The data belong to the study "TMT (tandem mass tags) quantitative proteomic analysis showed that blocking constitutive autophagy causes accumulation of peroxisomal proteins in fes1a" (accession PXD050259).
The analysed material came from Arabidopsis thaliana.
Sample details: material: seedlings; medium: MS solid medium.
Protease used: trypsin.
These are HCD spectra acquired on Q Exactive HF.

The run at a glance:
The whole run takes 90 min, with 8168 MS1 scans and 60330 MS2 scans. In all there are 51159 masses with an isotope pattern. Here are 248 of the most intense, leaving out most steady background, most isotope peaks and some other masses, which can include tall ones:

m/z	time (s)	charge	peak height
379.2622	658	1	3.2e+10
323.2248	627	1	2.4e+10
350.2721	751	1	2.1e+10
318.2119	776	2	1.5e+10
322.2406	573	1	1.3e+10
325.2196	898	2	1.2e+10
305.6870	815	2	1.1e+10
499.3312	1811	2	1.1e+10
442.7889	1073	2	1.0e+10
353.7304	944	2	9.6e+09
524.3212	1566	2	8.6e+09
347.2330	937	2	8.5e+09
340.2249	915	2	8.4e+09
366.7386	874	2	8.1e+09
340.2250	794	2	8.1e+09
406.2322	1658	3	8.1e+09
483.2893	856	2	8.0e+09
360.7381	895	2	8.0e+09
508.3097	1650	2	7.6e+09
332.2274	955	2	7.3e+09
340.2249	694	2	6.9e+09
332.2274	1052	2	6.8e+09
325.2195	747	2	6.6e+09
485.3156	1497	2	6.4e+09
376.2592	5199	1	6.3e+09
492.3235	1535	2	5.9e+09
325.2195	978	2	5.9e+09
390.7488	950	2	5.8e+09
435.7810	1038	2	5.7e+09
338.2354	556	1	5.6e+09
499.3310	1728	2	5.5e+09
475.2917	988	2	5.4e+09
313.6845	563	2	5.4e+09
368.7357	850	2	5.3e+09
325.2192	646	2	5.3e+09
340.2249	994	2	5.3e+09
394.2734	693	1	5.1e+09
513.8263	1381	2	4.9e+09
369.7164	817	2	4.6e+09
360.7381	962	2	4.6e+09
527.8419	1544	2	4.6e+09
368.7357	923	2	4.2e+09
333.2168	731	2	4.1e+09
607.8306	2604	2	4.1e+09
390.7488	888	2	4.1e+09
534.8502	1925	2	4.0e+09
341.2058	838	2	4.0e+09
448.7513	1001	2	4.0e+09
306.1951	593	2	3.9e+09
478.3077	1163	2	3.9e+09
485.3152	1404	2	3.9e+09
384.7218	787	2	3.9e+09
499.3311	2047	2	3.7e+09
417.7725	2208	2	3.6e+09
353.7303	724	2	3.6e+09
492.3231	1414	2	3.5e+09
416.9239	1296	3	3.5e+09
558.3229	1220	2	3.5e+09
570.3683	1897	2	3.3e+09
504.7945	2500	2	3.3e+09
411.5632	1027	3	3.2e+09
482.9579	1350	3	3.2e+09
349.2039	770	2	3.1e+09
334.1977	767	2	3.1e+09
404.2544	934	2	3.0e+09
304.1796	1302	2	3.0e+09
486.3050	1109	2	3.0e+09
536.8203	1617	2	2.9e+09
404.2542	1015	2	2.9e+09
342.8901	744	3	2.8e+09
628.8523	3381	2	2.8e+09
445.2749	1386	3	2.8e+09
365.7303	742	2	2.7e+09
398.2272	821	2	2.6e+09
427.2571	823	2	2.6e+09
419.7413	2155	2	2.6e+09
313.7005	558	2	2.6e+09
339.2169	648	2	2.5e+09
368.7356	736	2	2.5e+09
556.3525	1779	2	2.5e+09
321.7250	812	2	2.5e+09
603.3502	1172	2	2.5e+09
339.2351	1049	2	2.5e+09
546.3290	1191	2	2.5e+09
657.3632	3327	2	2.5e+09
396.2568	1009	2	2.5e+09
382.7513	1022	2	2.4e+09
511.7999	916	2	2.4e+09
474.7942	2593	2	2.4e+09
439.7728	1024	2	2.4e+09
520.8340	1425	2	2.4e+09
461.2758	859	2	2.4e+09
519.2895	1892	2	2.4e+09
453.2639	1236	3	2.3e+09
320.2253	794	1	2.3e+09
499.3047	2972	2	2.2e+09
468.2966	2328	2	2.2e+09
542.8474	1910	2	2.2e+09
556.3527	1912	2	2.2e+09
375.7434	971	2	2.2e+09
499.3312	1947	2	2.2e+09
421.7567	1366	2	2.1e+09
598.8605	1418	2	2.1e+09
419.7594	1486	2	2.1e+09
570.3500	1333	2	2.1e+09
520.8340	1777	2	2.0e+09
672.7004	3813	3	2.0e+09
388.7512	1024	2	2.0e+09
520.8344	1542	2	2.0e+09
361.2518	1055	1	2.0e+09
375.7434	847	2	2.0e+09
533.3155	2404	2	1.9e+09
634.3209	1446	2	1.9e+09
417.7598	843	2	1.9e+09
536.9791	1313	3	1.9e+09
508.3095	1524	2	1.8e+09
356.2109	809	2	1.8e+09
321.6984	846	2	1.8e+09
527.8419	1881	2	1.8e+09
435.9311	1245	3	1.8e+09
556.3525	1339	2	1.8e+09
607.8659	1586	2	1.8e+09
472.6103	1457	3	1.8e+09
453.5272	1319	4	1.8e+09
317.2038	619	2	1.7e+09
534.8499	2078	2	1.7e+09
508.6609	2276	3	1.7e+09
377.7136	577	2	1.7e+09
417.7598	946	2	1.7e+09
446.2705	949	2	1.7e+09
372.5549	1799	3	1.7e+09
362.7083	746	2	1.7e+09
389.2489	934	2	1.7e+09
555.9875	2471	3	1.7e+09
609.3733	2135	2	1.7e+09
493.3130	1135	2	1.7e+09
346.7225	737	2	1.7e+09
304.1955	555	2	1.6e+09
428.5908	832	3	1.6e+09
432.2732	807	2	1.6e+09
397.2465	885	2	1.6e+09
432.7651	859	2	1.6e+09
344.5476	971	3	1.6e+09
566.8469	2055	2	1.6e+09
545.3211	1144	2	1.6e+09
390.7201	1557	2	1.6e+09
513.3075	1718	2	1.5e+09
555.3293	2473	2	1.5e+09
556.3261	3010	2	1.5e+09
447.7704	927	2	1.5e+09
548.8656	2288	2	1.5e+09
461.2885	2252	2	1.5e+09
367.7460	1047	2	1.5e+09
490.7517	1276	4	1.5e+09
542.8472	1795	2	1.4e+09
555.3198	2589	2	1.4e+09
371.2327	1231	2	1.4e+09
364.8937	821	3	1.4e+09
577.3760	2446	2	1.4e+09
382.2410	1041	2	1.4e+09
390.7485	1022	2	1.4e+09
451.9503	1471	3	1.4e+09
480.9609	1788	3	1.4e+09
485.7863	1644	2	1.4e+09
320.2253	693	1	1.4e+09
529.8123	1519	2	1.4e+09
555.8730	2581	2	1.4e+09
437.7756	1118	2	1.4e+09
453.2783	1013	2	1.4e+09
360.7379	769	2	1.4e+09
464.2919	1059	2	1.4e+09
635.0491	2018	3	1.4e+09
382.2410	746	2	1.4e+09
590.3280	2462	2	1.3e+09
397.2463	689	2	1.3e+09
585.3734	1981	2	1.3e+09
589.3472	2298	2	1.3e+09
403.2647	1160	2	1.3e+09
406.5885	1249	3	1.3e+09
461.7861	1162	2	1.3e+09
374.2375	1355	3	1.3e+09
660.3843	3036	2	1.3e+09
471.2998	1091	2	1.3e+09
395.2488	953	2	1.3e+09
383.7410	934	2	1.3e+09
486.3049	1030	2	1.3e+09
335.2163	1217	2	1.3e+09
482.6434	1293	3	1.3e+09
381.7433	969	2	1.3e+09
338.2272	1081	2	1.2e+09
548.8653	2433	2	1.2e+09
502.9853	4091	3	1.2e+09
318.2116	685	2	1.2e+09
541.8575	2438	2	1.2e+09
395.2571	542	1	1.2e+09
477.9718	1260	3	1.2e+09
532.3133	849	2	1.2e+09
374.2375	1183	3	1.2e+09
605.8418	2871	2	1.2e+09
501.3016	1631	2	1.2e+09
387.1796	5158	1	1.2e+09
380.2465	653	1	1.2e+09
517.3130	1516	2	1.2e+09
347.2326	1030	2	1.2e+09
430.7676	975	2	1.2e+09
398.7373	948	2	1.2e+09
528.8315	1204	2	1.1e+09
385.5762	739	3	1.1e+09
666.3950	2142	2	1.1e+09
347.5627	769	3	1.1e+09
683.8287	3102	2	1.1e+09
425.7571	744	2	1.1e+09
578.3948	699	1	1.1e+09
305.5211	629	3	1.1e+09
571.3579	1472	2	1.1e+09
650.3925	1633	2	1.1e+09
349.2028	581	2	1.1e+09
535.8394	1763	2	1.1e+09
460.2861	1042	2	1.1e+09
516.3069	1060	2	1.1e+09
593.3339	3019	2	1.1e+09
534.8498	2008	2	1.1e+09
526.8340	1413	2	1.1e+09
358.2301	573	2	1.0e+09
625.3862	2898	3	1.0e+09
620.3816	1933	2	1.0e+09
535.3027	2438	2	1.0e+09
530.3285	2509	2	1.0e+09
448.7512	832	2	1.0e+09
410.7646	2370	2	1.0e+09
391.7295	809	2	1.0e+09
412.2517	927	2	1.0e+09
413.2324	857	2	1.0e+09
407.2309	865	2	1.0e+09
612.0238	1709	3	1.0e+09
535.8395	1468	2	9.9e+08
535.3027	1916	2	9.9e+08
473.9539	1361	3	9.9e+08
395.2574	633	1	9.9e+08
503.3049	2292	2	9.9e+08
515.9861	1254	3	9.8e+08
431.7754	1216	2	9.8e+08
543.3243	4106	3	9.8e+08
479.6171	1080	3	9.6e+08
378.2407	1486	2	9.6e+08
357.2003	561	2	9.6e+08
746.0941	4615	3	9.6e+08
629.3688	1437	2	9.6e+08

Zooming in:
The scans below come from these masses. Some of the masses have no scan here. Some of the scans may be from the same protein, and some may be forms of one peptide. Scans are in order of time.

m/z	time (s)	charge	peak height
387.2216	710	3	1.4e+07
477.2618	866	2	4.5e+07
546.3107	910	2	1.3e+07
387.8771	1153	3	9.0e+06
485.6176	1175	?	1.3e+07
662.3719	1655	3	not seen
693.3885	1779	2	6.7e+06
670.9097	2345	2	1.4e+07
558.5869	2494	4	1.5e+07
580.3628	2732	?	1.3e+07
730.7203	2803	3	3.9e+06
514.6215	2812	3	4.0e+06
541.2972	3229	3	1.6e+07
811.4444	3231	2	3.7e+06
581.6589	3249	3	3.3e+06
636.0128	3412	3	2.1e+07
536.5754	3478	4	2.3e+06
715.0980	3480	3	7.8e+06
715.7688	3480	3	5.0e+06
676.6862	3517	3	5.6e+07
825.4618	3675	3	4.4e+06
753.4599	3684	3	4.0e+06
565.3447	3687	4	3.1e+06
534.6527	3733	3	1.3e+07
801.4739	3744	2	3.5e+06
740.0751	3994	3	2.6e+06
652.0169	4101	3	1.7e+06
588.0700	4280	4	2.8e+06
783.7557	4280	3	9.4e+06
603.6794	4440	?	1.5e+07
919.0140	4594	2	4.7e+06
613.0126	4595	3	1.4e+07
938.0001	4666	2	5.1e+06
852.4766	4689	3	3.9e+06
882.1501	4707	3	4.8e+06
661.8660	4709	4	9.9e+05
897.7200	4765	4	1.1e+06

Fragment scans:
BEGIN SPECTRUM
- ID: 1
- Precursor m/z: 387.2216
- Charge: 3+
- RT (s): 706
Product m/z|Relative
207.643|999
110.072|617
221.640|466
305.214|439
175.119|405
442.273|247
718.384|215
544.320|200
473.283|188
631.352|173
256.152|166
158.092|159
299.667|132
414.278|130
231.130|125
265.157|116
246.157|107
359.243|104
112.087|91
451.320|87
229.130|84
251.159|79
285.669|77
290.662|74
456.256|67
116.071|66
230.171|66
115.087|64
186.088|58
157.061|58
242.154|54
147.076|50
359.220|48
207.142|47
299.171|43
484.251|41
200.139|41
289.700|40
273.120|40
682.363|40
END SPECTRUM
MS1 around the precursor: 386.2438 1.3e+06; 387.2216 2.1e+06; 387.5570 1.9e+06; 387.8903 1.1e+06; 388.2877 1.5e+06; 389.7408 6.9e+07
Marked peaks: 175.12 is y1, 246.16 is y2, 359.24 is y3, 473.28 is y4, 544.32 is y5, 631.35 is y6, 718.38 is y7, 442.27 is b1, 221.64 is b1(2+), 265.16 is b2(2+), 158.09 is y1-NH3, 229.13 is y2-NH3, 456.26 is y4-NH3, 256.15 is b2-H2O(2+), 299.67 is b3-H2O(2+), 414.28 is a1, 186.09 is internal-AN, 273.12 is internal-SAN, 299.17 is internal-ANL, 110.07 is imm(H), 112.09 is imm(R-NH3), 305.21 is intact tag
Assignment: (+304.21)-HSSANLAR
How sure: 99%
Could also be: none close
Protein: Protein high chlorophyll fluorescent 107 (HCF107, Q8RWG2)

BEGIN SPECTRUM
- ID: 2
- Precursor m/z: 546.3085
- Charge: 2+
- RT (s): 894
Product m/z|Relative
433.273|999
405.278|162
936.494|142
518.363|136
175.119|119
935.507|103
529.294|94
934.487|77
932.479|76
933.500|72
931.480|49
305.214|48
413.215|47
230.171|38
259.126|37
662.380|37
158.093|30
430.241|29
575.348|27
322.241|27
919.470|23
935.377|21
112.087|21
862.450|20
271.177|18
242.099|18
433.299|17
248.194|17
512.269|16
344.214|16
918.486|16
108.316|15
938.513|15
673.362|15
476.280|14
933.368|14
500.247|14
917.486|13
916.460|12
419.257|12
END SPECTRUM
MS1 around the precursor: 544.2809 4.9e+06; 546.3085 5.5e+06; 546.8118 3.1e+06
Marked peaks: 175.12 is y1, 430.24 is y4, 673.36 is y7, 419.26 is b1, 476.28 is b2, 575.35 is b3, 662.38 is b4, 158.09 is y1-NH3, 413.22 is y4-NH3, 500.25 is y5-NH3, 112.09 is imm(R-NH3), 305.21 is intact tag
Assignment: (+304.21)-NGVSPGTR
How sure: 90%
Could also be: none close
Protein: Chalcone--flavanone isomerase 1 (CHI1, P41088)

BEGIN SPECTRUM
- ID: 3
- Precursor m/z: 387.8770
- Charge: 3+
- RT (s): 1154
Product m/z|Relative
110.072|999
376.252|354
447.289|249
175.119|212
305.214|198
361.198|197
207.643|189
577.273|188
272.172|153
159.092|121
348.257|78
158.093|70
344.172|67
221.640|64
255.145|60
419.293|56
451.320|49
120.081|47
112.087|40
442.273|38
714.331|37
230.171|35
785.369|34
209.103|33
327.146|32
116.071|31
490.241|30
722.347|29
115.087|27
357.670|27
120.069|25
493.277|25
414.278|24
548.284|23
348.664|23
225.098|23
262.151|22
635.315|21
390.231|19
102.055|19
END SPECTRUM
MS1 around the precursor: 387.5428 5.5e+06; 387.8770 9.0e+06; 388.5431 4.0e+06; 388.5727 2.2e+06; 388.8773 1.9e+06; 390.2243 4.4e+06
Marked peaks: 175.12 is y1, 361.20 is y2, 490.24 is y3, 577.27 is y4, 714.33 is y5, 357.67 is y5(2+), 785.37 is y6, 376.25 is b1, 447.29 is b2, 158.09 is y1-NH3, 344.17 is y2-NH3, 348.66 is y5-H2O(2+), 348.26 is a1, 419.29 is a2, 209.10 is internal-AH, 225.10 is internal-HS, 102.06 is imm(E), 110.07 is imm(H), 112.09 is imm(R-NH3), 159.09 is imm(W), 305.21 is intact tag
Assignment: (+304.21)-AAHSEWR as its M+1 isotope
How sure: 99%
Could also be: none close
Protein: Callose synthase 10 (CALS10, Q9SJM0)

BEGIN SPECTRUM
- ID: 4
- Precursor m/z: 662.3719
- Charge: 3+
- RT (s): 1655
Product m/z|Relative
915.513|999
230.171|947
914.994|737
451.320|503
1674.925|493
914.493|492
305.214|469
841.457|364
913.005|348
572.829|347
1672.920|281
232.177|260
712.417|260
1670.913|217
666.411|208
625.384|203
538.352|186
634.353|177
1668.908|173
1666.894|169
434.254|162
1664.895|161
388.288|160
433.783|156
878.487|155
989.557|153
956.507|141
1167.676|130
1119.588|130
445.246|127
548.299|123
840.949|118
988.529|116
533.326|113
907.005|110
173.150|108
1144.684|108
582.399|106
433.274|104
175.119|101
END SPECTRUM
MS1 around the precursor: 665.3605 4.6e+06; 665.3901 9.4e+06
Marked peaks: 451.32 is y1, 538.35 is y2, 625.38 is y3, 712.42 is y4, 841.46 is y5, 433.78 is b2(2+), 572.83 is b4(2+), 305.21 is intact tag
Assignment: (+304.21)-K(+304.21)EYDESSSK(+304.21)
How sure: 99%
Could also be: none close
Protein: Glucosidase 2 subunit beta (PSL4, Q9FM96)

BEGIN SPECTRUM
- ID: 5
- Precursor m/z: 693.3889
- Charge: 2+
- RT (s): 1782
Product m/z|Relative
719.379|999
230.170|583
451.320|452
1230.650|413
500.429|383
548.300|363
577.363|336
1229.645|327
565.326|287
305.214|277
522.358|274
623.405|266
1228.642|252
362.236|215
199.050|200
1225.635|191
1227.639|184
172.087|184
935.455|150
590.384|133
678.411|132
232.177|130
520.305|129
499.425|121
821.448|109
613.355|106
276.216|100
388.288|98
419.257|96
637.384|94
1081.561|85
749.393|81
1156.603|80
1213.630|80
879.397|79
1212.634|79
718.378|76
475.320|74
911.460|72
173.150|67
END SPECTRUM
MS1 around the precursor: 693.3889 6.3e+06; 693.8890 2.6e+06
Marked peaks: 451.32 is y1, 637.38 is y3, 911.46 is y5, 362.24 is b1, 475.32 is b2, 749.39 is b4, 935.46 is b6, 305.21 is intact tag
Assignment: (+304.21)-GLC(+57.02)NGEK(+304.21)
How sure: 90%
Could also be: none close
Protein: NAD(P)H-quinone oxidoreductase subunit S, chloroplastic (ndhS, Q9T0A4)

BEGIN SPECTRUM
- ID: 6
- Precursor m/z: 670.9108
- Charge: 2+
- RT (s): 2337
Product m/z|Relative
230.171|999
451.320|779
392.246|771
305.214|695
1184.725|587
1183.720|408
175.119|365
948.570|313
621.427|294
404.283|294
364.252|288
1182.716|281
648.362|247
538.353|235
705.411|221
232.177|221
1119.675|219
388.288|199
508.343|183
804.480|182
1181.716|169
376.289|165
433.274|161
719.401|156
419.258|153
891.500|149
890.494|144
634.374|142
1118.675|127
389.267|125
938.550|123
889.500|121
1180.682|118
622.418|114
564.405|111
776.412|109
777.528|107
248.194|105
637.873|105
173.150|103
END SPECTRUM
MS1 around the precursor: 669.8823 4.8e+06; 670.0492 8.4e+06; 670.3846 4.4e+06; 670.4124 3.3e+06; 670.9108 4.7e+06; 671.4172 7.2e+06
Marked peaks: 451.32 is y1, 564.41 is y2, 621.43 is y3, 948.57 is y6, 392.25 is b1, 776.41 is b5, 889.50 is b6, 364.25 is a1, 305.21 is intact tag
Assignment: (+304.21)-SPTEGLK(+304.21) as its M+1 isotope
How sure: 95%
Could also be: none close
Protein: Tryptophan synthase alpha chain, chloroplastic (TSA1, Q42529)

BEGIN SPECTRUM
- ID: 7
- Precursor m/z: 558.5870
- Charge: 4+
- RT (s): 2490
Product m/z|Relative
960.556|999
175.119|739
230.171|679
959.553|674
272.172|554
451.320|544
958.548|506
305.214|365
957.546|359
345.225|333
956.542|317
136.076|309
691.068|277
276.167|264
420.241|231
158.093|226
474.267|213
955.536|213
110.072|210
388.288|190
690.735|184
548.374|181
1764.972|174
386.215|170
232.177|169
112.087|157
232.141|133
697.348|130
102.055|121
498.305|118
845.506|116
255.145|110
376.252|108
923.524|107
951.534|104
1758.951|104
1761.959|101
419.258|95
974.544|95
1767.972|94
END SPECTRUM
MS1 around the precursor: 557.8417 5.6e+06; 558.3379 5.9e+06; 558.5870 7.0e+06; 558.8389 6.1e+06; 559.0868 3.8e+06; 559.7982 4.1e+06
Marked peaks: 175.12 is y1, 232.14 is y2, 345.23 is y3, 474.27 is y4, 498.31 is b3(2+), 158.09 is y1-NH3, 102.06 is imm(E), 112.09 is imm(R-NH3), 305.21 is intact tag
Assignment: (+304.21)-K(+304.21)EELSK(+304.21)EELGR as its M+1 isotope
How sure: 99%
Could also be: none close
Protein: Glucosidase 2 subunit beta (PSL4, Q9FM96)

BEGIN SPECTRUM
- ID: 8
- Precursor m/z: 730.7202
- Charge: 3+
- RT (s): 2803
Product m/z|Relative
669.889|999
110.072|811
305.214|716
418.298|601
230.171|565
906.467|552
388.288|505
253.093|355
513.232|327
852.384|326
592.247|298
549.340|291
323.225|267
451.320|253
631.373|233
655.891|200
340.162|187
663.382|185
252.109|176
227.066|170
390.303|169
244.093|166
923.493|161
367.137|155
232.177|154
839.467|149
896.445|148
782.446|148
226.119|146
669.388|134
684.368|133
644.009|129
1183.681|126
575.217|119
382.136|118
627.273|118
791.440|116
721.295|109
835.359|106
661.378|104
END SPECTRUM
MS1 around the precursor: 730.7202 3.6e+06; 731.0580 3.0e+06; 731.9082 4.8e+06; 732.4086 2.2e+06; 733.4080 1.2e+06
Marked peaks: 513.23 is y4, 627.27 is y5, 852.38 is y7, 418.30 is b1, 549.34 is b2, 663.38 is b3, 791.44 is b4, 906.47 is b5, 669.89 is b6(2+), 782.45 is b8(2+), 839.47 is b9(2+), 835.36 is y7-NH3, 661.38 is b6-NH3(2+), 390.30 is a1, 226.12 is internal-PQ, 244.09 is internal-QD, 252.11 is internal-NH, 253.09 is internal-HD, 340.16 is internal-PQN, 367.14 is internal-NHD, 382.14 is internal-HDE, 592.25 is internal-PQNHD, 721.30 is internal-PQNHDE, 110.07 is imm(H), 305.21 is intact tag
Assignment: (+304.21)-LMNQDK(+304.21)PQNHDEL
How sure: 99%
Could also be: none close
Protein: Glucosidase 2 subunit beta (PSL4, Q9FM96)

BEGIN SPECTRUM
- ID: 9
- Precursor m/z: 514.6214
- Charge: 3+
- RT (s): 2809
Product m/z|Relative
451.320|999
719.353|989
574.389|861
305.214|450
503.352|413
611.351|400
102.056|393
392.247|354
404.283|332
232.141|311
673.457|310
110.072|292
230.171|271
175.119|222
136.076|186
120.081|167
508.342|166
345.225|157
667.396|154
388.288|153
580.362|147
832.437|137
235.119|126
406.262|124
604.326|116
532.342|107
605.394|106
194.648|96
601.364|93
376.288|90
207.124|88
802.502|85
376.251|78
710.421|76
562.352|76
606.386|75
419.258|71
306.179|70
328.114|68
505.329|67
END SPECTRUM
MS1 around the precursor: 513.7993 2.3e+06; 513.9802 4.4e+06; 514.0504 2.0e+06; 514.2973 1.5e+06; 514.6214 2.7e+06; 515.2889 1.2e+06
Marked peaks: 451.32 is y1, 611.35 is y2, 306.18 is y2(2+), 710.42 is y3, 392.25 is b1, 604.33 is b3, 719.35 is b4, 832.44 is b5, 328.11 is internal-PDD, 305.21 is intact tag
Assignment: (+304.21)-SPDDIVC(+57.02)K(+304.21)
How sure: 99%
Could also be: none close
Protein: MLP-like protein 329 (MLP329, Q9ZVF2)

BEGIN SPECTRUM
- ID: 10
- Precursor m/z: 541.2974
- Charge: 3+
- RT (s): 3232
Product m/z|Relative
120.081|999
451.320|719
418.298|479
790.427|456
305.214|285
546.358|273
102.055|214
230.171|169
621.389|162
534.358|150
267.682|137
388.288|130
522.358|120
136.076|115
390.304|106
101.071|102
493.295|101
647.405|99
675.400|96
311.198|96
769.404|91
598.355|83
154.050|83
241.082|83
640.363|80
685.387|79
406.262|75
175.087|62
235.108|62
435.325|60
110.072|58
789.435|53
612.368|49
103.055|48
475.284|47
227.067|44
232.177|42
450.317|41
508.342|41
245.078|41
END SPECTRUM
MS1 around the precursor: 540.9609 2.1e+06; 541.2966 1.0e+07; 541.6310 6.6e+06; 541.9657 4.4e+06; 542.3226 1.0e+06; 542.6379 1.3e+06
Marked peaks: 451.32 is y1, 598.36 is y2, 685.39 is y3, 418.30 is b1, 546.36 is b2, 675.40 is b3, 790.43 is b4, 534.36 is y2-CH4SO, 621.39 is y3-CH4SO, 390.30 is a1, 647.41 is a3, 227.07 is internal-ED-H2O, 235.11 is internal-FS, 245.08 is internal-ED, 101.07 is imm(Q), 102.06 is imm(E), 120.08 is imm(F), 305.21 is intact tag
Assignment: (+304.21)-LQEDFSM(+15.99)K(+304.21)
How sure: 99%
Could also be: none close
Protein: Flavonol-3-O-rhamnosyltransferase (UGT78D1, Q9S9P6)

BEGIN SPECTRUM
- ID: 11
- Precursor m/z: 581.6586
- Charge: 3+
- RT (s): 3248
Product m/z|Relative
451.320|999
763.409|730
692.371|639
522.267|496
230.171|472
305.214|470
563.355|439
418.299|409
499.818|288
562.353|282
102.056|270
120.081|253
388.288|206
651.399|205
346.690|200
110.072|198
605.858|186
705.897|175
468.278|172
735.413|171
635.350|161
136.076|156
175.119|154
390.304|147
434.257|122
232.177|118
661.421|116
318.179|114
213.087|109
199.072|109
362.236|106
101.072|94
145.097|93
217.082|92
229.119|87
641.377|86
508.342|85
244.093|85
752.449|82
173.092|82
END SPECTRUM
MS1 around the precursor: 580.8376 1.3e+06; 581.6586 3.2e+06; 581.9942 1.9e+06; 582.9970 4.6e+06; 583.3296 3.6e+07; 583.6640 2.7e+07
Marked peaks: 451.32 is y1, 651.40 is y3, 752.45 is y4, 362.24 is b1, 522.27 is b2, 635.35 is b3, 692.37 is b4, 763.41 is b5, 562.35 is y2-H2O, 735.41 is y4-NH3, 145.10 is internal-TA-CO, 173.09 is internal-TA, 199.07 is internal-DT-H2O, 217.08 is internal-DT, 229.12 is internal-LD, 102.06 is imm(E), 305.21 is intact tag
Assignment: (+304.21)-GC(+57.02)LGALDTAEK(+304.21)
How sure: 99%
Could also be: none close
Protein: UDP-glucuronate 4-epimerase 2 (GAE2, Q9LPC1) (or a close relative)

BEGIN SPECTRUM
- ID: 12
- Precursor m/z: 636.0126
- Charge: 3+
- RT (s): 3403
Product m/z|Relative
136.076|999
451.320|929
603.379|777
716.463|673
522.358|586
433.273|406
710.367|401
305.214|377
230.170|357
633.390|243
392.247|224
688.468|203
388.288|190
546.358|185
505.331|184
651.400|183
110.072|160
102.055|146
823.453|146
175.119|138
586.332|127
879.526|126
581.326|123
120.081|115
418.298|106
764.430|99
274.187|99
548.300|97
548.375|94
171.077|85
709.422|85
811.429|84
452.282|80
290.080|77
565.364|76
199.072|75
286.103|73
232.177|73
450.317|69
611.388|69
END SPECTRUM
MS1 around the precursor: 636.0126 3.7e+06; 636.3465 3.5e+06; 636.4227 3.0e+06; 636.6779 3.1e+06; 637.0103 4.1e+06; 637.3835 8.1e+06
Marked peaks: 451.32 is y1, 522.36 is y2, 651.40 is y3, 811.43 is y4, 433.27 is b1, 546.36 is b2, 603.38 is b3, 716.46 is b4, 879.53 is b5, 505.33 is y2-NH3, 633.39 is y3-H2O, 688.47 is a4, 290.08 is internal-C(+57.02)E, 102.06 is imm(E), 136.08 is imm(Y), 305.21 is intact tag
Assignment: (+304.21)-QLGLYTDC(+57.02)EAK(+304.21)
How sure: 99%
Could also be: none close
Protein: Chalcone--flavanone isomerase 1 (CHI1, P41088)

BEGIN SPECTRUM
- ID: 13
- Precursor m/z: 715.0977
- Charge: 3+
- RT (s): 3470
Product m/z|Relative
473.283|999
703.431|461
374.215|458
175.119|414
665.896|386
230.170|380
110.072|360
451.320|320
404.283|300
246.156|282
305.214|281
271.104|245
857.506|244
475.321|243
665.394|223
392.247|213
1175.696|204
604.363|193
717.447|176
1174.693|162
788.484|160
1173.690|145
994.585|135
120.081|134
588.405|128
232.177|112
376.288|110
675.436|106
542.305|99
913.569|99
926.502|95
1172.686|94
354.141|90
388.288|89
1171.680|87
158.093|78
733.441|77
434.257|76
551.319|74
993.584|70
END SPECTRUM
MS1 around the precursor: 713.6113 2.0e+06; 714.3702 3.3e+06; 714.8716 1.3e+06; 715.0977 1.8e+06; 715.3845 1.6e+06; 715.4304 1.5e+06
Marked peaks: 451.32 is y1, 392.25 is b1, 675.44 is y3-H2O, 305.21 is intact tag
Assignment: (+304.21)-SPTEGLK(+304.21)ELEK(+304.21)
How sure: 60%
Could also be: none close
Protein: Tryptophan synthase alpha chain, chloroplastic (TSA1, Q42529), if the peptide is right

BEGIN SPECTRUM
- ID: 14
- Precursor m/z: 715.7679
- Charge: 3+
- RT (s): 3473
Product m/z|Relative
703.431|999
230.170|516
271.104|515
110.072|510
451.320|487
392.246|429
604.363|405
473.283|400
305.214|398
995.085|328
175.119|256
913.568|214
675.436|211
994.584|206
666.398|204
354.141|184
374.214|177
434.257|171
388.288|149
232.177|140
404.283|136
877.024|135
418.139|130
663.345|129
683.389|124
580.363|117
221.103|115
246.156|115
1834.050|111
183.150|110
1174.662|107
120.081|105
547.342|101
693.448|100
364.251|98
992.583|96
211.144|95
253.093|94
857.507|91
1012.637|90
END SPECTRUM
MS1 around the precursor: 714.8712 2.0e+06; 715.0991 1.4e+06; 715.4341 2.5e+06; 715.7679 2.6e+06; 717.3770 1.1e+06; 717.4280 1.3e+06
Marked peaks: 451.32 is y1, 580.36 is y2, 693.45 is y3, 392.25 is b1, 675.44 is y3-H2O, 364.25 is a1, 305.21 is intact tag
Assignment: (+304.21)-SPTEGLK(+304.21)ELEK(+304.21) as its M+2 isotope
How sure: 70%
Could also be: none close
Protein: Tryptophan synthase alpha chain, chloroplastic (TSA1, Q42529), if the peptide is right

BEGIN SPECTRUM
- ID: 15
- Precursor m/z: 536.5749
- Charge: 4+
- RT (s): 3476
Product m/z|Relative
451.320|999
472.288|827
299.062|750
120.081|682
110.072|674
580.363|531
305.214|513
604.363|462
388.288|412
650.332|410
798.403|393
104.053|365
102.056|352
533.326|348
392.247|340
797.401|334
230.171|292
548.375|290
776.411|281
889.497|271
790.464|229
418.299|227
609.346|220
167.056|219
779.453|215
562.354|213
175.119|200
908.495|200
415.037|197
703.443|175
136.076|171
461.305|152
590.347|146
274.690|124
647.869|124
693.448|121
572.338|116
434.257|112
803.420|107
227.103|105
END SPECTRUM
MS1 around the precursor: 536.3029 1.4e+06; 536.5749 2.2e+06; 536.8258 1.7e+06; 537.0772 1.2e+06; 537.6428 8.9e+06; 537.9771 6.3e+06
Marked peaks: 451.32 is y1, 580.36 is y2, 693.45 is y3, 392.25 is b1, 590.35 is b3, 776.41 is b5, 889.50 is b6, 572.34 is b3-H2O, 461.31 is a2, 562.35 is a3, 102.06 is imm(E), 305.21 is intact tag
Assignment: (+304.21)-SPTEGLK(+304.21)ELEK(+304.21)
How sure: 99%
Could also be: none close
Protein: Tryptophan synthase alpha chain, chloroplastic (TSA1, Q42529)

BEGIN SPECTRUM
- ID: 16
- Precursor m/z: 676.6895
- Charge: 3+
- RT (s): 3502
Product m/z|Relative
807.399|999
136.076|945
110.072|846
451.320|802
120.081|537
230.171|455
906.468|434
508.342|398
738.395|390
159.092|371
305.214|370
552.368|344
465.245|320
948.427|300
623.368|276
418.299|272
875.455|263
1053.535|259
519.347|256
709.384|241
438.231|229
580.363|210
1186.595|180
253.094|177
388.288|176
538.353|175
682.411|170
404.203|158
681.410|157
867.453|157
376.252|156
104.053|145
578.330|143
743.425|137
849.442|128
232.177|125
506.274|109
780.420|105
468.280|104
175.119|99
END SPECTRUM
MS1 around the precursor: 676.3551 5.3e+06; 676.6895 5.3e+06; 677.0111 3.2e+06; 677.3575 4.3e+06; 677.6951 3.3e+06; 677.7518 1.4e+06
Marked peaks: 451.32 is y1, 508.34 is y2, 623.37 is y3, 738.40 is y4, 875.46 is y5, 438.23 is y5(2+), 465.25 is b1, 578.33 is b2, 807.40 is b4, 906.47 is b5, 1053.54 is b6, 253.09 is internal-HD, 110.07 is imm(H), 120.08 is imm(F), 305.21 is intact tag
Assignment: (+304.21)-C(+57.02)LNDVFVHDDGK(+304.21) as its M+1 isotope
How sure: 99%
Could also be: none close
Protein: Flavonol-3-O-rhamnosyltransferase (UGT78D1, Q9S9P6)

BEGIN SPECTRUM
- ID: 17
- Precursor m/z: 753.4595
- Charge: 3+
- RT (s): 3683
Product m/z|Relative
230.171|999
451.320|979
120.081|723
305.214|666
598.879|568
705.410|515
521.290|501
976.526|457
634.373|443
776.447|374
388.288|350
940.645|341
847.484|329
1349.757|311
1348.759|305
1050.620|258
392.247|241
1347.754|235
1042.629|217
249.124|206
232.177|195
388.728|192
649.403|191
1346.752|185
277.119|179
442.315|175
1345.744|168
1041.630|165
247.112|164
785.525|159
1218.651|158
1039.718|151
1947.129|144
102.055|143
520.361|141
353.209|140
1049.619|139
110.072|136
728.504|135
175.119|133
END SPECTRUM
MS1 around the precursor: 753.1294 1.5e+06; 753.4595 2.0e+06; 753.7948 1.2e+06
Marked peaks: 451.32 is y1, 442.32 is y2(2+), 940.65 is y3, 1039.72 is y4, 520.36 is y4(2+), 392.25 is b1, 521.29 is b2, 634.37 is b3, 705.41 is b4, 776.45 is b5, 847.48 is b6, 976.53 is b7, 1218.65 is b9, 102.06 is imm(E), 305.21 is intact tag
Assignment: (+304.21)-SEIAAAEIEVGK(+304.21)K(+304.21) as its M+1 isotope
How sure: 99%
Could also be: none close
Protein: Flavonol-3-O-rhamnosyltransferase (UGT78D1, Q9S9P6)

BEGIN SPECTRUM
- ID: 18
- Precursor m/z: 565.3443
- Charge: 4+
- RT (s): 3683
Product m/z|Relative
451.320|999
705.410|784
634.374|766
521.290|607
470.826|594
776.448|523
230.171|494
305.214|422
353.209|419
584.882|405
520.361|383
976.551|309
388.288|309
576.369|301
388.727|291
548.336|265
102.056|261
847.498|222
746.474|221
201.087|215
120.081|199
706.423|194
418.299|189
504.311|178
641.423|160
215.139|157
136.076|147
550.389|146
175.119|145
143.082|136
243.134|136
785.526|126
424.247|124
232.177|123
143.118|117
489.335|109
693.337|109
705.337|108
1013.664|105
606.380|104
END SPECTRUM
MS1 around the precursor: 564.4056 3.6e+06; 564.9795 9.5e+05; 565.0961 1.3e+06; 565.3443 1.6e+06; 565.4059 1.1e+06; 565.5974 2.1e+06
Marked peaks: 451.32 is y1, 470.83 is y3(2+), 520.36 is y4(2+), 584.88 is y5(2+), 641.42 is y6(2+), 521.29 is b2, 634.37 is b3, 705.41 is b4, 776.45 is b5, 576.37 is y5-NH3(2+), 606.38 is a3, 143.08 is internal-AA, 201.09 is internal-AE, 215.14 is internal-EI-CO, 243.13 is internal-EI, 102.06 is imm(E), 305.21 is intact tag
Assignment: (+304.21)-SEIAAAEIEVGK(+304.21)K(+304.21) as its M+1 isotope
How sure: 99%
Could also be: none close
Protein: Flavonol-3-O-rhamnosyltransferase (UGT78D1, Q9S9P6)

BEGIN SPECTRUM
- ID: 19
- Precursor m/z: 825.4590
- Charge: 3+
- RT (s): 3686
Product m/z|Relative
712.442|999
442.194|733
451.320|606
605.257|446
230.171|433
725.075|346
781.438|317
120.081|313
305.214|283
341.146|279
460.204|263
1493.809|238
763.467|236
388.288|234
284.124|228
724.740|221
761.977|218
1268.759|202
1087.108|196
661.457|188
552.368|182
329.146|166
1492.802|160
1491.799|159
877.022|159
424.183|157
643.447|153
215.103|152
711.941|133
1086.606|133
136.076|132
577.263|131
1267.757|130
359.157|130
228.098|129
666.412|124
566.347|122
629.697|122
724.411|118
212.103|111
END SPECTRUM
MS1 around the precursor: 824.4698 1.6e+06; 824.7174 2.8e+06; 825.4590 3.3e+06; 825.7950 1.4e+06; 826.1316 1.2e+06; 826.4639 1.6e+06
Marked peaks: 451.32 is y1, 566.35 is y2, 724.41 is y4, 781.44 is y5, 712.44 is y8(2+), 761.98 is y9(2+), 877.02 is y11(2+), 215.10 is b2, 359.16 is b4, 460.20 is b5, 284.12 is b3-H2O, 341.15 is b4-H2O, 442.19 is b5-H2O, 605.26 is b6-H2O, 643.45 is internal-PLK(+304.21), 136.08 is imm(Y), 305.21 is intact tag
Assignment: (+42.01)-ATSGTYVTEVPLK(+304.21)GSADK(+304.21)
How sure: 99%
Could also be: none close
Protein: MLP-like protein 329 (MLP329, Q9ZVF2)

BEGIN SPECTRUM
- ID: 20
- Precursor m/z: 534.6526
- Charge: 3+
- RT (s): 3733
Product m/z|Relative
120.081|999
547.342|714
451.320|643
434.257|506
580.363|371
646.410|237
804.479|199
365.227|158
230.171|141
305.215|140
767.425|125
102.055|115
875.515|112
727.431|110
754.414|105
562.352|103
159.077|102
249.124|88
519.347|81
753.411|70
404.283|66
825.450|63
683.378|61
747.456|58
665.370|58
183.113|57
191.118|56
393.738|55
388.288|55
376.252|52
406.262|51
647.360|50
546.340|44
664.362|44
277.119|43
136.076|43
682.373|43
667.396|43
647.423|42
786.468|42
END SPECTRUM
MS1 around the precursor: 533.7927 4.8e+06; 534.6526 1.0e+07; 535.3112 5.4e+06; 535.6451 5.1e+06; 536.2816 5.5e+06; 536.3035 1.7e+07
Marked peaks: 451.32 is y1, 580.36 is y2, 727.43 is y3, 434.26 is b1, 547.34 is b2, 646.41 is b3, 747.46 is b4, 804.48 is b5, 875.52 is b6, 562.35 is y2-H2O, 786.47 is b5-H2O, 406.26 is a1, 519.35 is a2, 159.08 is internal-TG, 249.12 is internal-FE-CO, 277.12 is internal-FE, 102.06 is imm(E), 120.08 is imm(F), 305.22 is intact tag
Assignment: (+304.21)-EIVTGAFEK(+304.21)
How sure: 99%
Could also be: none close
Protein: Chalcone--flavanone isomerase 1 (CHI1, P41088)

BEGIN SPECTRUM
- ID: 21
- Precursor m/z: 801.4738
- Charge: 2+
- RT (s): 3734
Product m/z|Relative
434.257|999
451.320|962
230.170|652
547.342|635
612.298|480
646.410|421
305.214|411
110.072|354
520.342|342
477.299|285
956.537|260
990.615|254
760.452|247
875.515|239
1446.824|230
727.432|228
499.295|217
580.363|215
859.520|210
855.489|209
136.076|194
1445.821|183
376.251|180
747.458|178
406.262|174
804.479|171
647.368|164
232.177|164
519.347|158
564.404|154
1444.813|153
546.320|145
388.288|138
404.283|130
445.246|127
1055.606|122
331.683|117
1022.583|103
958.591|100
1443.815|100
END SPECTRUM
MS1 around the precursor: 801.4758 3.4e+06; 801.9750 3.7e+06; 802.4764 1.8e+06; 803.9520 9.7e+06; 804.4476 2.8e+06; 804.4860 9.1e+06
The same neutral mass as scan 20, at another charge and at about the same time. The peaks in common include that scan's b2, b3, b4, b5, b6, y1, y2 and y3.
Marked peaks: 451.32 is y1, 580.36 is y2, 727.43 is y3, 855.49 is y5, 956.54 is y6, 1055.61 is y7, 434.26 is b1, 547.34 is b2, 646.41 is b3, 747.46 is b4, 804.48 is b5, 875.52 is b6, 1022.58 is b7, 406.26 is a1, 519.35 is a2, 305.21 is intact tag
Assignment: (+304.21)-EIVTGAFEK(+304.21)
How sure: 99%
Could also be: none close
Protein: Chalcone--flavanone isomerase 1 (CHI1, P41088)

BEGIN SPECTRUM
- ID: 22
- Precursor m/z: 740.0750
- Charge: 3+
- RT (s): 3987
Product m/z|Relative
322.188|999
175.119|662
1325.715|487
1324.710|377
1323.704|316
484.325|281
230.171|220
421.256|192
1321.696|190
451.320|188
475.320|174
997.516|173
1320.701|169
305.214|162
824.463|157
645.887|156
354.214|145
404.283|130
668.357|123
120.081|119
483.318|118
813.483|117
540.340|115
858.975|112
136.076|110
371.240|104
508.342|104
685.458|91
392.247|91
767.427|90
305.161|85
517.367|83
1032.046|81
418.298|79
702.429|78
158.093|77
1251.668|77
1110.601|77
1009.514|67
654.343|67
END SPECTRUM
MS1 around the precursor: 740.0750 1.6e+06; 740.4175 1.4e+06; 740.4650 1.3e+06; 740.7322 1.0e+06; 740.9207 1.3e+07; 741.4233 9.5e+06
Marked peaks: 175.12 is y1, 322.19 is y2, 1009.51 is y8, 158.09 is y1-NH3, 305.16 is y2-NH3, 1321.70 is b6-NH3, 120.08 is imm(F), 305.21 is intact tag
Assignment: (+304.21)-K(+304.21)EIDDENMVITFR
How sure: 90%
Could also be: none close
Protein: MLP-like protein 329 (MLP329, Q9ZVF2)
Probable second peptide in the scan: (+304.21)-SFEVTELPVR (2+, m/z 740.92): 371.24 is y3, 484.33 is y4, 668.36 is b3, 767.43 is b4, 813.48 is y7, 997.52 is b6, 1110.60 is b7

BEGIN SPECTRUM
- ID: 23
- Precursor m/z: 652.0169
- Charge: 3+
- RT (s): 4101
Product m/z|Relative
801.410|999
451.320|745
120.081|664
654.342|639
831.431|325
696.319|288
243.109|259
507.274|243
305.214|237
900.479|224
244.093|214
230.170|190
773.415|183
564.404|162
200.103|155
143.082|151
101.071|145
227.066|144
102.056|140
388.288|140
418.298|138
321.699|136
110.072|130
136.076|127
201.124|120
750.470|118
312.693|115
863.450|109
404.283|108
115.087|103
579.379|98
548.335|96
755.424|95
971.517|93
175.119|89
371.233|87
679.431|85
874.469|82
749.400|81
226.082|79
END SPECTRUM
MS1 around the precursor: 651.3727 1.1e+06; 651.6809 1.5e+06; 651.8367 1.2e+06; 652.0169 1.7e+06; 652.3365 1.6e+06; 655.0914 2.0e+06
Marked peaks: 175.12 is y1, 831.43 is y8, 696.32 is b3, 507.27 is y10-H2O(2+), 102.06 is imm(E), 305.21 is intact tag
Assignment: (+304.21)-EM(+15.99)DLLSIPSNTGSLR as its M+1 isotope
How sure: 30%
Could also be: none close
Protein: Callose synthase 10 (CALS10, Q9SJM0), if the peptide is right

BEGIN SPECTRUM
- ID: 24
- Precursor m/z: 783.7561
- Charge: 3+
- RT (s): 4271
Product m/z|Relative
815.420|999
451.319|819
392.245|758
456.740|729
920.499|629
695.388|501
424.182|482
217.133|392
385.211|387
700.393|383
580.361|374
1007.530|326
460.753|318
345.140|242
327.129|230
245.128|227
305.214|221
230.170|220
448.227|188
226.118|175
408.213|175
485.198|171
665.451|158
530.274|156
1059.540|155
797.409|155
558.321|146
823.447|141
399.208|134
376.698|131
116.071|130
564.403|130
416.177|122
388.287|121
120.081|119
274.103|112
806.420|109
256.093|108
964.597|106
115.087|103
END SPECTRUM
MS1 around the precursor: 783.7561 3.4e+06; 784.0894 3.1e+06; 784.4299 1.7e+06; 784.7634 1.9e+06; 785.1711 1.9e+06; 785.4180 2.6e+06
Marked peaks: 451.32 is y1, 580.36 is y2, 695.39 is y3, 823.45 is y4, 920.50 is y5, 460.75 is y5(2+), 1007.53 is y6, 392.25 is b1, 700.39 is b4, 815.42 is b5, 1059.54 is b7, 806.42 is y4-NH3, 797.41 is b5-H2O, 217.13 is internal-PF-CO, 226.12 is internal-PQ, 245.13 is internal-PF, 327.13 is internal-PND, 424.18 is internal-PPND, 120.08 is imm(F), 305.21 is intact tag
Assignment: (+304.21)-SPPNDPFLGISPQDEK(+304.21)
How sure: 99%
Could also be: none close
Protein: Glucosidase 2 subunit beta (PSL4, Q9FM96)

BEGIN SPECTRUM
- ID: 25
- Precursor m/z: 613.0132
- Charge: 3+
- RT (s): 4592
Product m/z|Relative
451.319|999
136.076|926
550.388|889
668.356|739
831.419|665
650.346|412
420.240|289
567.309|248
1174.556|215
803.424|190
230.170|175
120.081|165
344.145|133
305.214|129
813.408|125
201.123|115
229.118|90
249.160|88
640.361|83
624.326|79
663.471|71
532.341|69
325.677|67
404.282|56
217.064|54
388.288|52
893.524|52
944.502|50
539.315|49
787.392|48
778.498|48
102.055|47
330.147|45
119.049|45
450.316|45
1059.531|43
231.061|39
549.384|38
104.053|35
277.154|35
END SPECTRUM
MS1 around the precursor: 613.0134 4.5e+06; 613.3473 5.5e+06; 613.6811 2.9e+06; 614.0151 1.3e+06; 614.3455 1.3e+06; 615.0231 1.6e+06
Marked peaks: 451.32 is y1, 550.39 is y2, 663.47 is y3, 778.50 is y4, 893.52 is y5, 420.24 is b1, 567.31 is b2, 668.36 is b3, 831.42 is b4, 944.50 is b5, 1059.53 is b6, 1174.56 is b7, 650.35 is b3-H2O, 813.41 is b4-H2O, 539.32 is a2, 640.36 is a3, 803.42 is a4, 201.12 is internal-ID-CO, 229.12 is internal-ID, 231.06 is internal-DD, 249.16 is internal-YI-CO, 277.15 is internal-YI, 344.15 is internal-IDD, 120.08 is imm(F), 136.08 is imm(Y), 305.21 is intact tag
Assignment: (+304.21)-DFTYIDDIVK(+304.21)
How sure: 99%
Could also be: none close
Protein: UDP-glucuronate 4-epimerase 2 (GAE2, Q9LPC1) (or a close relative)

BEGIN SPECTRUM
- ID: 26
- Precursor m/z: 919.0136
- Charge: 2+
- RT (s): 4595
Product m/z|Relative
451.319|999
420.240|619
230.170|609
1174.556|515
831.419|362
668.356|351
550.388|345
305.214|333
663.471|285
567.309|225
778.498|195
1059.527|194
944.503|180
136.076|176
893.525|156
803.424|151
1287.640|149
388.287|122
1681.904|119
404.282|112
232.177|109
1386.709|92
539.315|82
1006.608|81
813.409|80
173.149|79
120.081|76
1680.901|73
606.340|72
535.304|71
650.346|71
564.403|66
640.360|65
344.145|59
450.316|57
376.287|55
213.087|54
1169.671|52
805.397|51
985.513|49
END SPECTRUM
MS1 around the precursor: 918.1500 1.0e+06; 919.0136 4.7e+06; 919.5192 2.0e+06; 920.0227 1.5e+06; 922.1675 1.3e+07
Same neutral mass as scan 25, in a different charge state and at about the same time. The peaks in common include scan 25's b5, b6, b7, y1, y2, y3, y4 and y5.
Marked peaks: 451.32 is y1, 550.39 is y2, 663.47 is y3, 778.50 is y4, 893.53 is y5, 1006.61 is y6, 1169.67 is y7, 420.24 is b1, 567.31 is b2, 668.36 is b3, 831.42 is b4, 944.50 is b5, 1059.53 is b6, 1174.56 is b7, 1287.64 is b8, 1386.71 is b9, 650.35 is b3-H2O, 813.41 is b4-H2O, 539.32 is a2, 640.36 is a3, 803.42 is a4, 344.15 is internal-IDD, 120.08 is imm(F), 136.08 is imm(Y), 305.21 is intact tag
Assignment: (+304.21)-DFTYIDDIVK(+304.21)
How sure: 99%
Could also be: none close
Protein: UDP-glucuronate 4-epimerase 2 (GAE2, Q9LPC1) (or a close relative)

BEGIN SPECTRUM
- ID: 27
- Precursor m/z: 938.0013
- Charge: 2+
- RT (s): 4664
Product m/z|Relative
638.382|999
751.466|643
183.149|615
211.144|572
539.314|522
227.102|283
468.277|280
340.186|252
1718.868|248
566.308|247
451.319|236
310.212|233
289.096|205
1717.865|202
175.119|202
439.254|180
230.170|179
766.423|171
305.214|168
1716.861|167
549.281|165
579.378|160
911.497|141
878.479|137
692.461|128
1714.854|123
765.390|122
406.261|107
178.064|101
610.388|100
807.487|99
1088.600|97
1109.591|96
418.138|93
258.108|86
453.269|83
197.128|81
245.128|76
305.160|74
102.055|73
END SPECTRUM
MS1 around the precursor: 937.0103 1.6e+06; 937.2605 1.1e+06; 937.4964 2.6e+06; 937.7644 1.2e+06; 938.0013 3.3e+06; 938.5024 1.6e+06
Marked peaks: 175.12 is y1, 566.31 is y4, 766.42 is y6, 1109.59 is y9, 406.26 is b1, 765.39 is b4, 878.48 is b5, 305.16 is y2-NH3, 549.28 is y4-NH3, 102.06 is imm(E), 305.21 is intact tag
Assignment: (+304.21)-TTEELTESIPFFR as its M+1 isotope
How sure: 99%
Could also be: none close
Protein: Chalcone--flavanone isomerase 1 (CHI1, P41088)

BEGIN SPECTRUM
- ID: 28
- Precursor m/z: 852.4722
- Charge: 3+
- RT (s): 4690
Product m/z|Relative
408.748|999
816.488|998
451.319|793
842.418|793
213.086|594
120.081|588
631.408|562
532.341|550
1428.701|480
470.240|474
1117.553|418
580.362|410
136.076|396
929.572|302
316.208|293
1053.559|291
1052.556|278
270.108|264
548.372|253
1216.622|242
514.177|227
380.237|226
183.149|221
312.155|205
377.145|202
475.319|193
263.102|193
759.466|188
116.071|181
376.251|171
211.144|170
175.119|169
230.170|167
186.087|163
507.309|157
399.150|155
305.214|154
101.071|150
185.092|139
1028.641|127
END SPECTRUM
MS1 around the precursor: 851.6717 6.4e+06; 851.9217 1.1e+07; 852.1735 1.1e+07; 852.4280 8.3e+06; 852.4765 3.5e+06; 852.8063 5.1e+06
Marked peaks: 175.12 is y1, 1117.55 is y9, 1216.62 is y10, 1428.70 is y12, 376.25 is b1, 475.32 is b2, 532.34 is b3, 631.41 is b4, 759.47 is b5, 816.49 is b6, 929.57 is b7, 1028.64 is b8, 312.16 is internal-VPD, 101.07 is imm(Q), 305.21 is intact tag
Assignment: (+304.21)-AVGVQGLVVPDVPLEETEMLR
How sure: 99%
Could also be: none close
Protein: Tryptophan synthase alpha chain, chloroplastic (TSA1, Q42529)

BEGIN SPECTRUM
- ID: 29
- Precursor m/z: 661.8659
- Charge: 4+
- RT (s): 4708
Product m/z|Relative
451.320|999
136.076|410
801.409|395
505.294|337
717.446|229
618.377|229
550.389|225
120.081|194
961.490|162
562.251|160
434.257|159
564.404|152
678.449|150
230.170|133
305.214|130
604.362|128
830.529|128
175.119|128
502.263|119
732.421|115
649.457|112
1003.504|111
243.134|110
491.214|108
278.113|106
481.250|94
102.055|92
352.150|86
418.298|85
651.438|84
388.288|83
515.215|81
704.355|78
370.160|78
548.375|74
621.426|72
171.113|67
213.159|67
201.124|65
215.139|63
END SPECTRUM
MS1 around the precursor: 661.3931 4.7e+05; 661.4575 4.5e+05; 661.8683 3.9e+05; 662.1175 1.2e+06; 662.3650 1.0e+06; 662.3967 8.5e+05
Marked peaks: 175.12 is y1, 502.26 is y4, 704.36 is y6, 801.41 is y7, 1003.50 is y9, 434.26 is b1, 505.29 is b2, 618.38 is b3, 732.42 is b4, 961.49 is b6, 102.06 is imm(E), 305.21 is intact tag
Assignment: (+304.21)-EALNNDIELVLLTTPTTPTER
How sure: 99%
Could also be: none close
Protein: Tryptophan synthase alpha chain, chloroplastic (TSA1, Q42529)
Probable second peptide in the scan: (+304.21)-GLELLVSEGESIK(+304.21) (3+, m/z 661.39): 451.32 is y1, 564.40 is y2, 604.36 is b3, 651.44 is y3, 717.45 is b4, 830.53 is b5

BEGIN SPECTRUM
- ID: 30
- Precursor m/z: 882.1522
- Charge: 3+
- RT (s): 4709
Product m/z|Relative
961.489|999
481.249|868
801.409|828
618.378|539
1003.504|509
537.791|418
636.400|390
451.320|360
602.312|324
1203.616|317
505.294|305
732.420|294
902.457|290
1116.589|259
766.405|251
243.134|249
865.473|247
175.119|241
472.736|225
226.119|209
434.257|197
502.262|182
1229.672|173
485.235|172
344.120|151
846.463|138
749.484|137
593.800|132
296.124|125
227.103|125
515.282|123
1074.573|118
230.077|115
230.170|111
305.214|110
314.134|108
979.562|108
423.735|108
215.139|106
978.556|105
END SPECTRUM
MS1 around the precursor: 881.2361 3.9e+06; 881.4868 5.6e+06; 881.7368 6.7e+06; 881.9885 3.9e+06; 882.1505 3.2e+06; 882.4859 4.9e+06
The same neutral mass as scan 29, in a different charge state and at about the same time. Recurring here: that scan's b2, b3, b4, b6, y1, y4, y7 and y9.
Marked peaks: 175.12 is y1, 502.26 is y4, 801.41 is y7, 902.46 is y8, 1003.50 is y9, 1116.59 is y10, 1229.67 is y11, 434.26 is b1, 505.29 is b2, 618.38 is b3, 732.42 is b4, 846.46 is b5, 961.49 is b6, 1074.57 is b7, 1203.62 is b8, 485.24 is y4-NH3, 215.14 is internal-LT, 230.08 is internal-ND, 243.13 is internal-IE, 344.12 is internal-NND, 305.21 is intact tag
Assignment: (+304.21)-EALNNDIELVLLTTPTTPTER
How sure: 99%
Could also be: none close
Protein: Tryptophan synthase alpha chain, chloroplastic (TSA1, Q42529)

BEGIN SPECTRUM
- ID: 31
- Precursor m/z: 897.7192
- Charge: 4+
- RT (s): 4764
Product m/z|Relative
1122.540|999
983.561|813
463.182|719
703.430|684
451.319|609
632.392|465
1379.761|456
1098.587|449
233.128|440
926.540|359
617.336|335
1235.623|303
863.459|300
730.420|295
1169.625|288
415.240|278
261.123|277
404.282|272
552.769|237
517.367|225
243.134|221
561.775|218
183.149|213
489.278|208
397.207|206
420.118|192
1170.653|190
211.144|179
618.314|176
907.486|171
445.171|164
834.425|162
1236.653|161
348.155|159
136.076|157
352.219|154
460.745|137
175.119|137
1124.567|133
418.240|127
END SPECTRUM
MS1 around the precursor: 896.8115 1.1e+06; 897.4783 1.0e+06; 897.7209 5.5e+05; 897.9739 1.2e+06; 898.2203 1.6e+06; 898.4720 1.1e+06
Marked peaks: 175.12 is y1, 418.24 is y4, 489.28 is y5, 617.34 is y6, 730.42 is y7, 926.54 is y9, 983.56 is y10, 1098.59 is y11, 1169.63 is y12, 1379.76 is y14, 404.28 is b1, 517.37 is b2, 632.39 is b3, 703.43 is b4, 863.46 is b5, 1122.54 is b8, 1235.62 is b9, 183.15 is internal-PL-CO, 211.14 is internal-PL, 233.13 is internal-PY-CO, 243.13 is internal-IE, 261.12 is internal-PY, 348.16 is internal-PYS, 397.21 is internal-DPLA, 420.12 is internal-C(+57.02)GSD, 463.18 is internal-PYSD, 136.08 is imm(Y)
Assignment: (+304.21)-VLDAC(+57.02)GSDIIELGVPYSDPLADGPVIQAAATR
How sure: 99%
Could also be: none close
Protein: Tryptophan synthase alpha chain, chloroplastic (TSA1, Q42529)

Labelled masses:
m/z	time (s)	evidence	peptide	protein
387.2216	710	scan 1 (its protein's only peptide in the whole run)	(+304.21)-HSSANLAR	HCF107 (rests on one peptide)
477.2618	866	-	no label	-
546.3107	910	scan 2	(+304.21)-NGVSPGTR	CHI1
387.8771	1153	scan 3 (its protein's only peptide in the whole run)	(+304.21)-AAHSEWR as its M+1 isotope	CALS10 (rests on one peptide)
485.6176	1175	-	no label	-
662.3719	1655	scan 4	(+304.21)-K(+304.21)EYDESSSK(+304.21)	PSL4
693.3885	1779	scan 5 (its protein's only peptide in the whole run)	(+304.21)-GLC(+57.02)NGEK(+304.21)	ndhS (rests on one peptide)
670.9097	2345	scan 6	(+304.21)-SPTEGLK(+304.21) as its M+1 isotope	TSA1
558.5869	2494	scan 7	(+304.21)-K(+304.21)EELSK(+304.21)EELGR as its M+1 isotope	PSL4
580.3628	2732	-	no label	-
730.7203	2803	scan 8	(+304.21)-LMNQDK(+304.21)PQNHDEL	PSL4
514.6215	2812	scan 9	(+304.21)-SPDDIVC(+57.02)K(+304.21)	MLP329
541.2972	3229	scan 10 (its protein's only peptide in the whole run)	(+304.21)-LQEDFSM(+15.99)K(+304.21)	UGT78D1 (rests on one peptide)
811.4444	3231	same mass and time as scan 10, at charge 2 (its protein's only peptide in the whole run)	(+304.21)-LQEDFSM(+15.99)K(+304.21)	UGT78D1 (rests on one peptide)
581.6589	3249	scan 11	(+304.21)-GC(+57.02)LGALDTAEK(+304.21)	GAE2 (or a close relative)
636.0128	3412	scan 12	(+304.21)-QLGLYTDC(+57.02)EAK(+304.21)	CHI1
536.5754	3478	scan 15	(+304.21)-SPTEGLK(+304.21)ELEK(+304.21)	TSA1
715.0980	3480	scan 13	(+304.21)-SPTEGLK(+304.21)ELEK(+304.21) (uncertain)	TSA1, if the peptide is right
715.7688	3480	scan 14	(+304.21)-SPTEGLK(+304.21)ELEK(+304.21) as its M+2 isotope (uncertain)	TSA1, if the peptide is right
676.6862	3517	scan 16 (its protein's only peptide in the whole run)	(+304.21)-C(+57.02)LNDVFVHDDGK(+304.21) as its M+1 isotope	UGT78D1 (rests on one peptide)
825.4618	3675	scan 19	(+42.01)-ATSGTYVTEVPLK(+304.21)GSADK(+304.21)	MLP329
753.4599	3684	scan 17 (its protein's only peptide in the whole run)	(+304.21)-SEIAAAEIEVGK(+304.21)K(+304.21) as its M+1 isotope	UGT78D1 (rests on one peptide)
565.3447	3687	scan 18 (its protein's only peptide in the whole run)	(+304.21)-SEIAAAEIEVGK(+304.21)K(+304.21) as its M+1 isotope	UGT78D1 (rests on one peptide)
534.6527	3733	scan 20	(+304.21)-EIVTGAFEK(+304.21)	CHI1
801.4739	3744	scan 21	(+304.21)-EIVTGAFEK(+304.21)	CHI1
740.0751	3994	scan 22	(+304.21)-K(+304.21)EIDDENMVITFR	MLP329
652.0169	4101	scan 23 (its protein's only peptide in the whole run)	(+304.21)-EM(+15.99)DLLSIPSNTGSLR as its M+1 isotope (only a guess)	CALS10, if the peptide is right (rests on one peptide)
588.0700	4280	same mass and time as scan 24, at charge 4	(+304.21)-SPPNDPFLGISPQDEK(+304.21)	PSL4
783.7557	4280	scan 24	(+304.21)-SPPNDPFLGISPQDEK(+304.21)	PSL4
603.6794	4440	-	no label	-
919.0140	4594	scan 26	(+304.21)-DFTYIDDIVK(+304.21)	GAE2 (or a close relative)
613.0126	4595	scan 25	(+304.21)-DFTYIDDIVK(+304.21)	GAE2 (or a close relative)
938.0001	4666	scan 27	(+304.21)-TTEELTESIPFFR as its M+1 isotope	CHI1
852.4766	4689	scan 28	(+304.21)-AVGVQGLVVPDVPLEETEMLR	TSA1
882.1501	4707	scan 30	(+304.21)-EALNNDIELVLLTTPTTPTER	TSA1
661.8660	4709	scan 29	(+304.21)-EALNNDIELVLLTTPTTPTER	TSA1
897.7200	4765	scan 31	(+304.21)-VLDAC(+57.02)GSDIIELGVPYSDPLADGPVIQAAATR	TSA1

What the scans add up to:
- Scans 2, 12, 20, 21 and 27: 4 peptides of Chalcone--flavanone isomerase 1 (CHI1, P41088). These scans cover residues 81-102, 131-141 and 206-213 of its 246 residues.
- Scans 4, 7, 8 and 24: 4 peptides of Glucosidase 2 subunit beta (PSL4, Q9FM96). These scans cover residues 31-46, 346-356, 489-497 and 635-647 of its 647 residues.
- Scans 6, 15, 28, 29, 30 and 31: 5 peptides of Tryptophan synthase alpha chain, chloroplastic (TSA1, Q42529). These scans cover residues 86-117, 166-186, 188-208 and 292-302 of its 312 residues. Scans 13 and 14 may belong here too.
- Scans 9, 19 and 22: 3 peptides of MLP-like protein 329 (MLP329, Q9ZVF2). These scans cover residues 2-19, 73-85 and 108-115 of its 151 residues.
- Scans 10, 16, 17 and 18: 3 peptides of Flavonol-3-O-rhamnosyltransferase (UGT78D1, Q9S9P6). These scans cover residues 100-112, 405-416 and 429-436 of its 453 residues.
- Scans 11, 25 and 26: 2 peptides of UDP-glucuronate 4-epimerase 2 (GAE2, Q9LPC1). These scans cover residues 311-331 of its 434 residues. Each could also come from a close relative.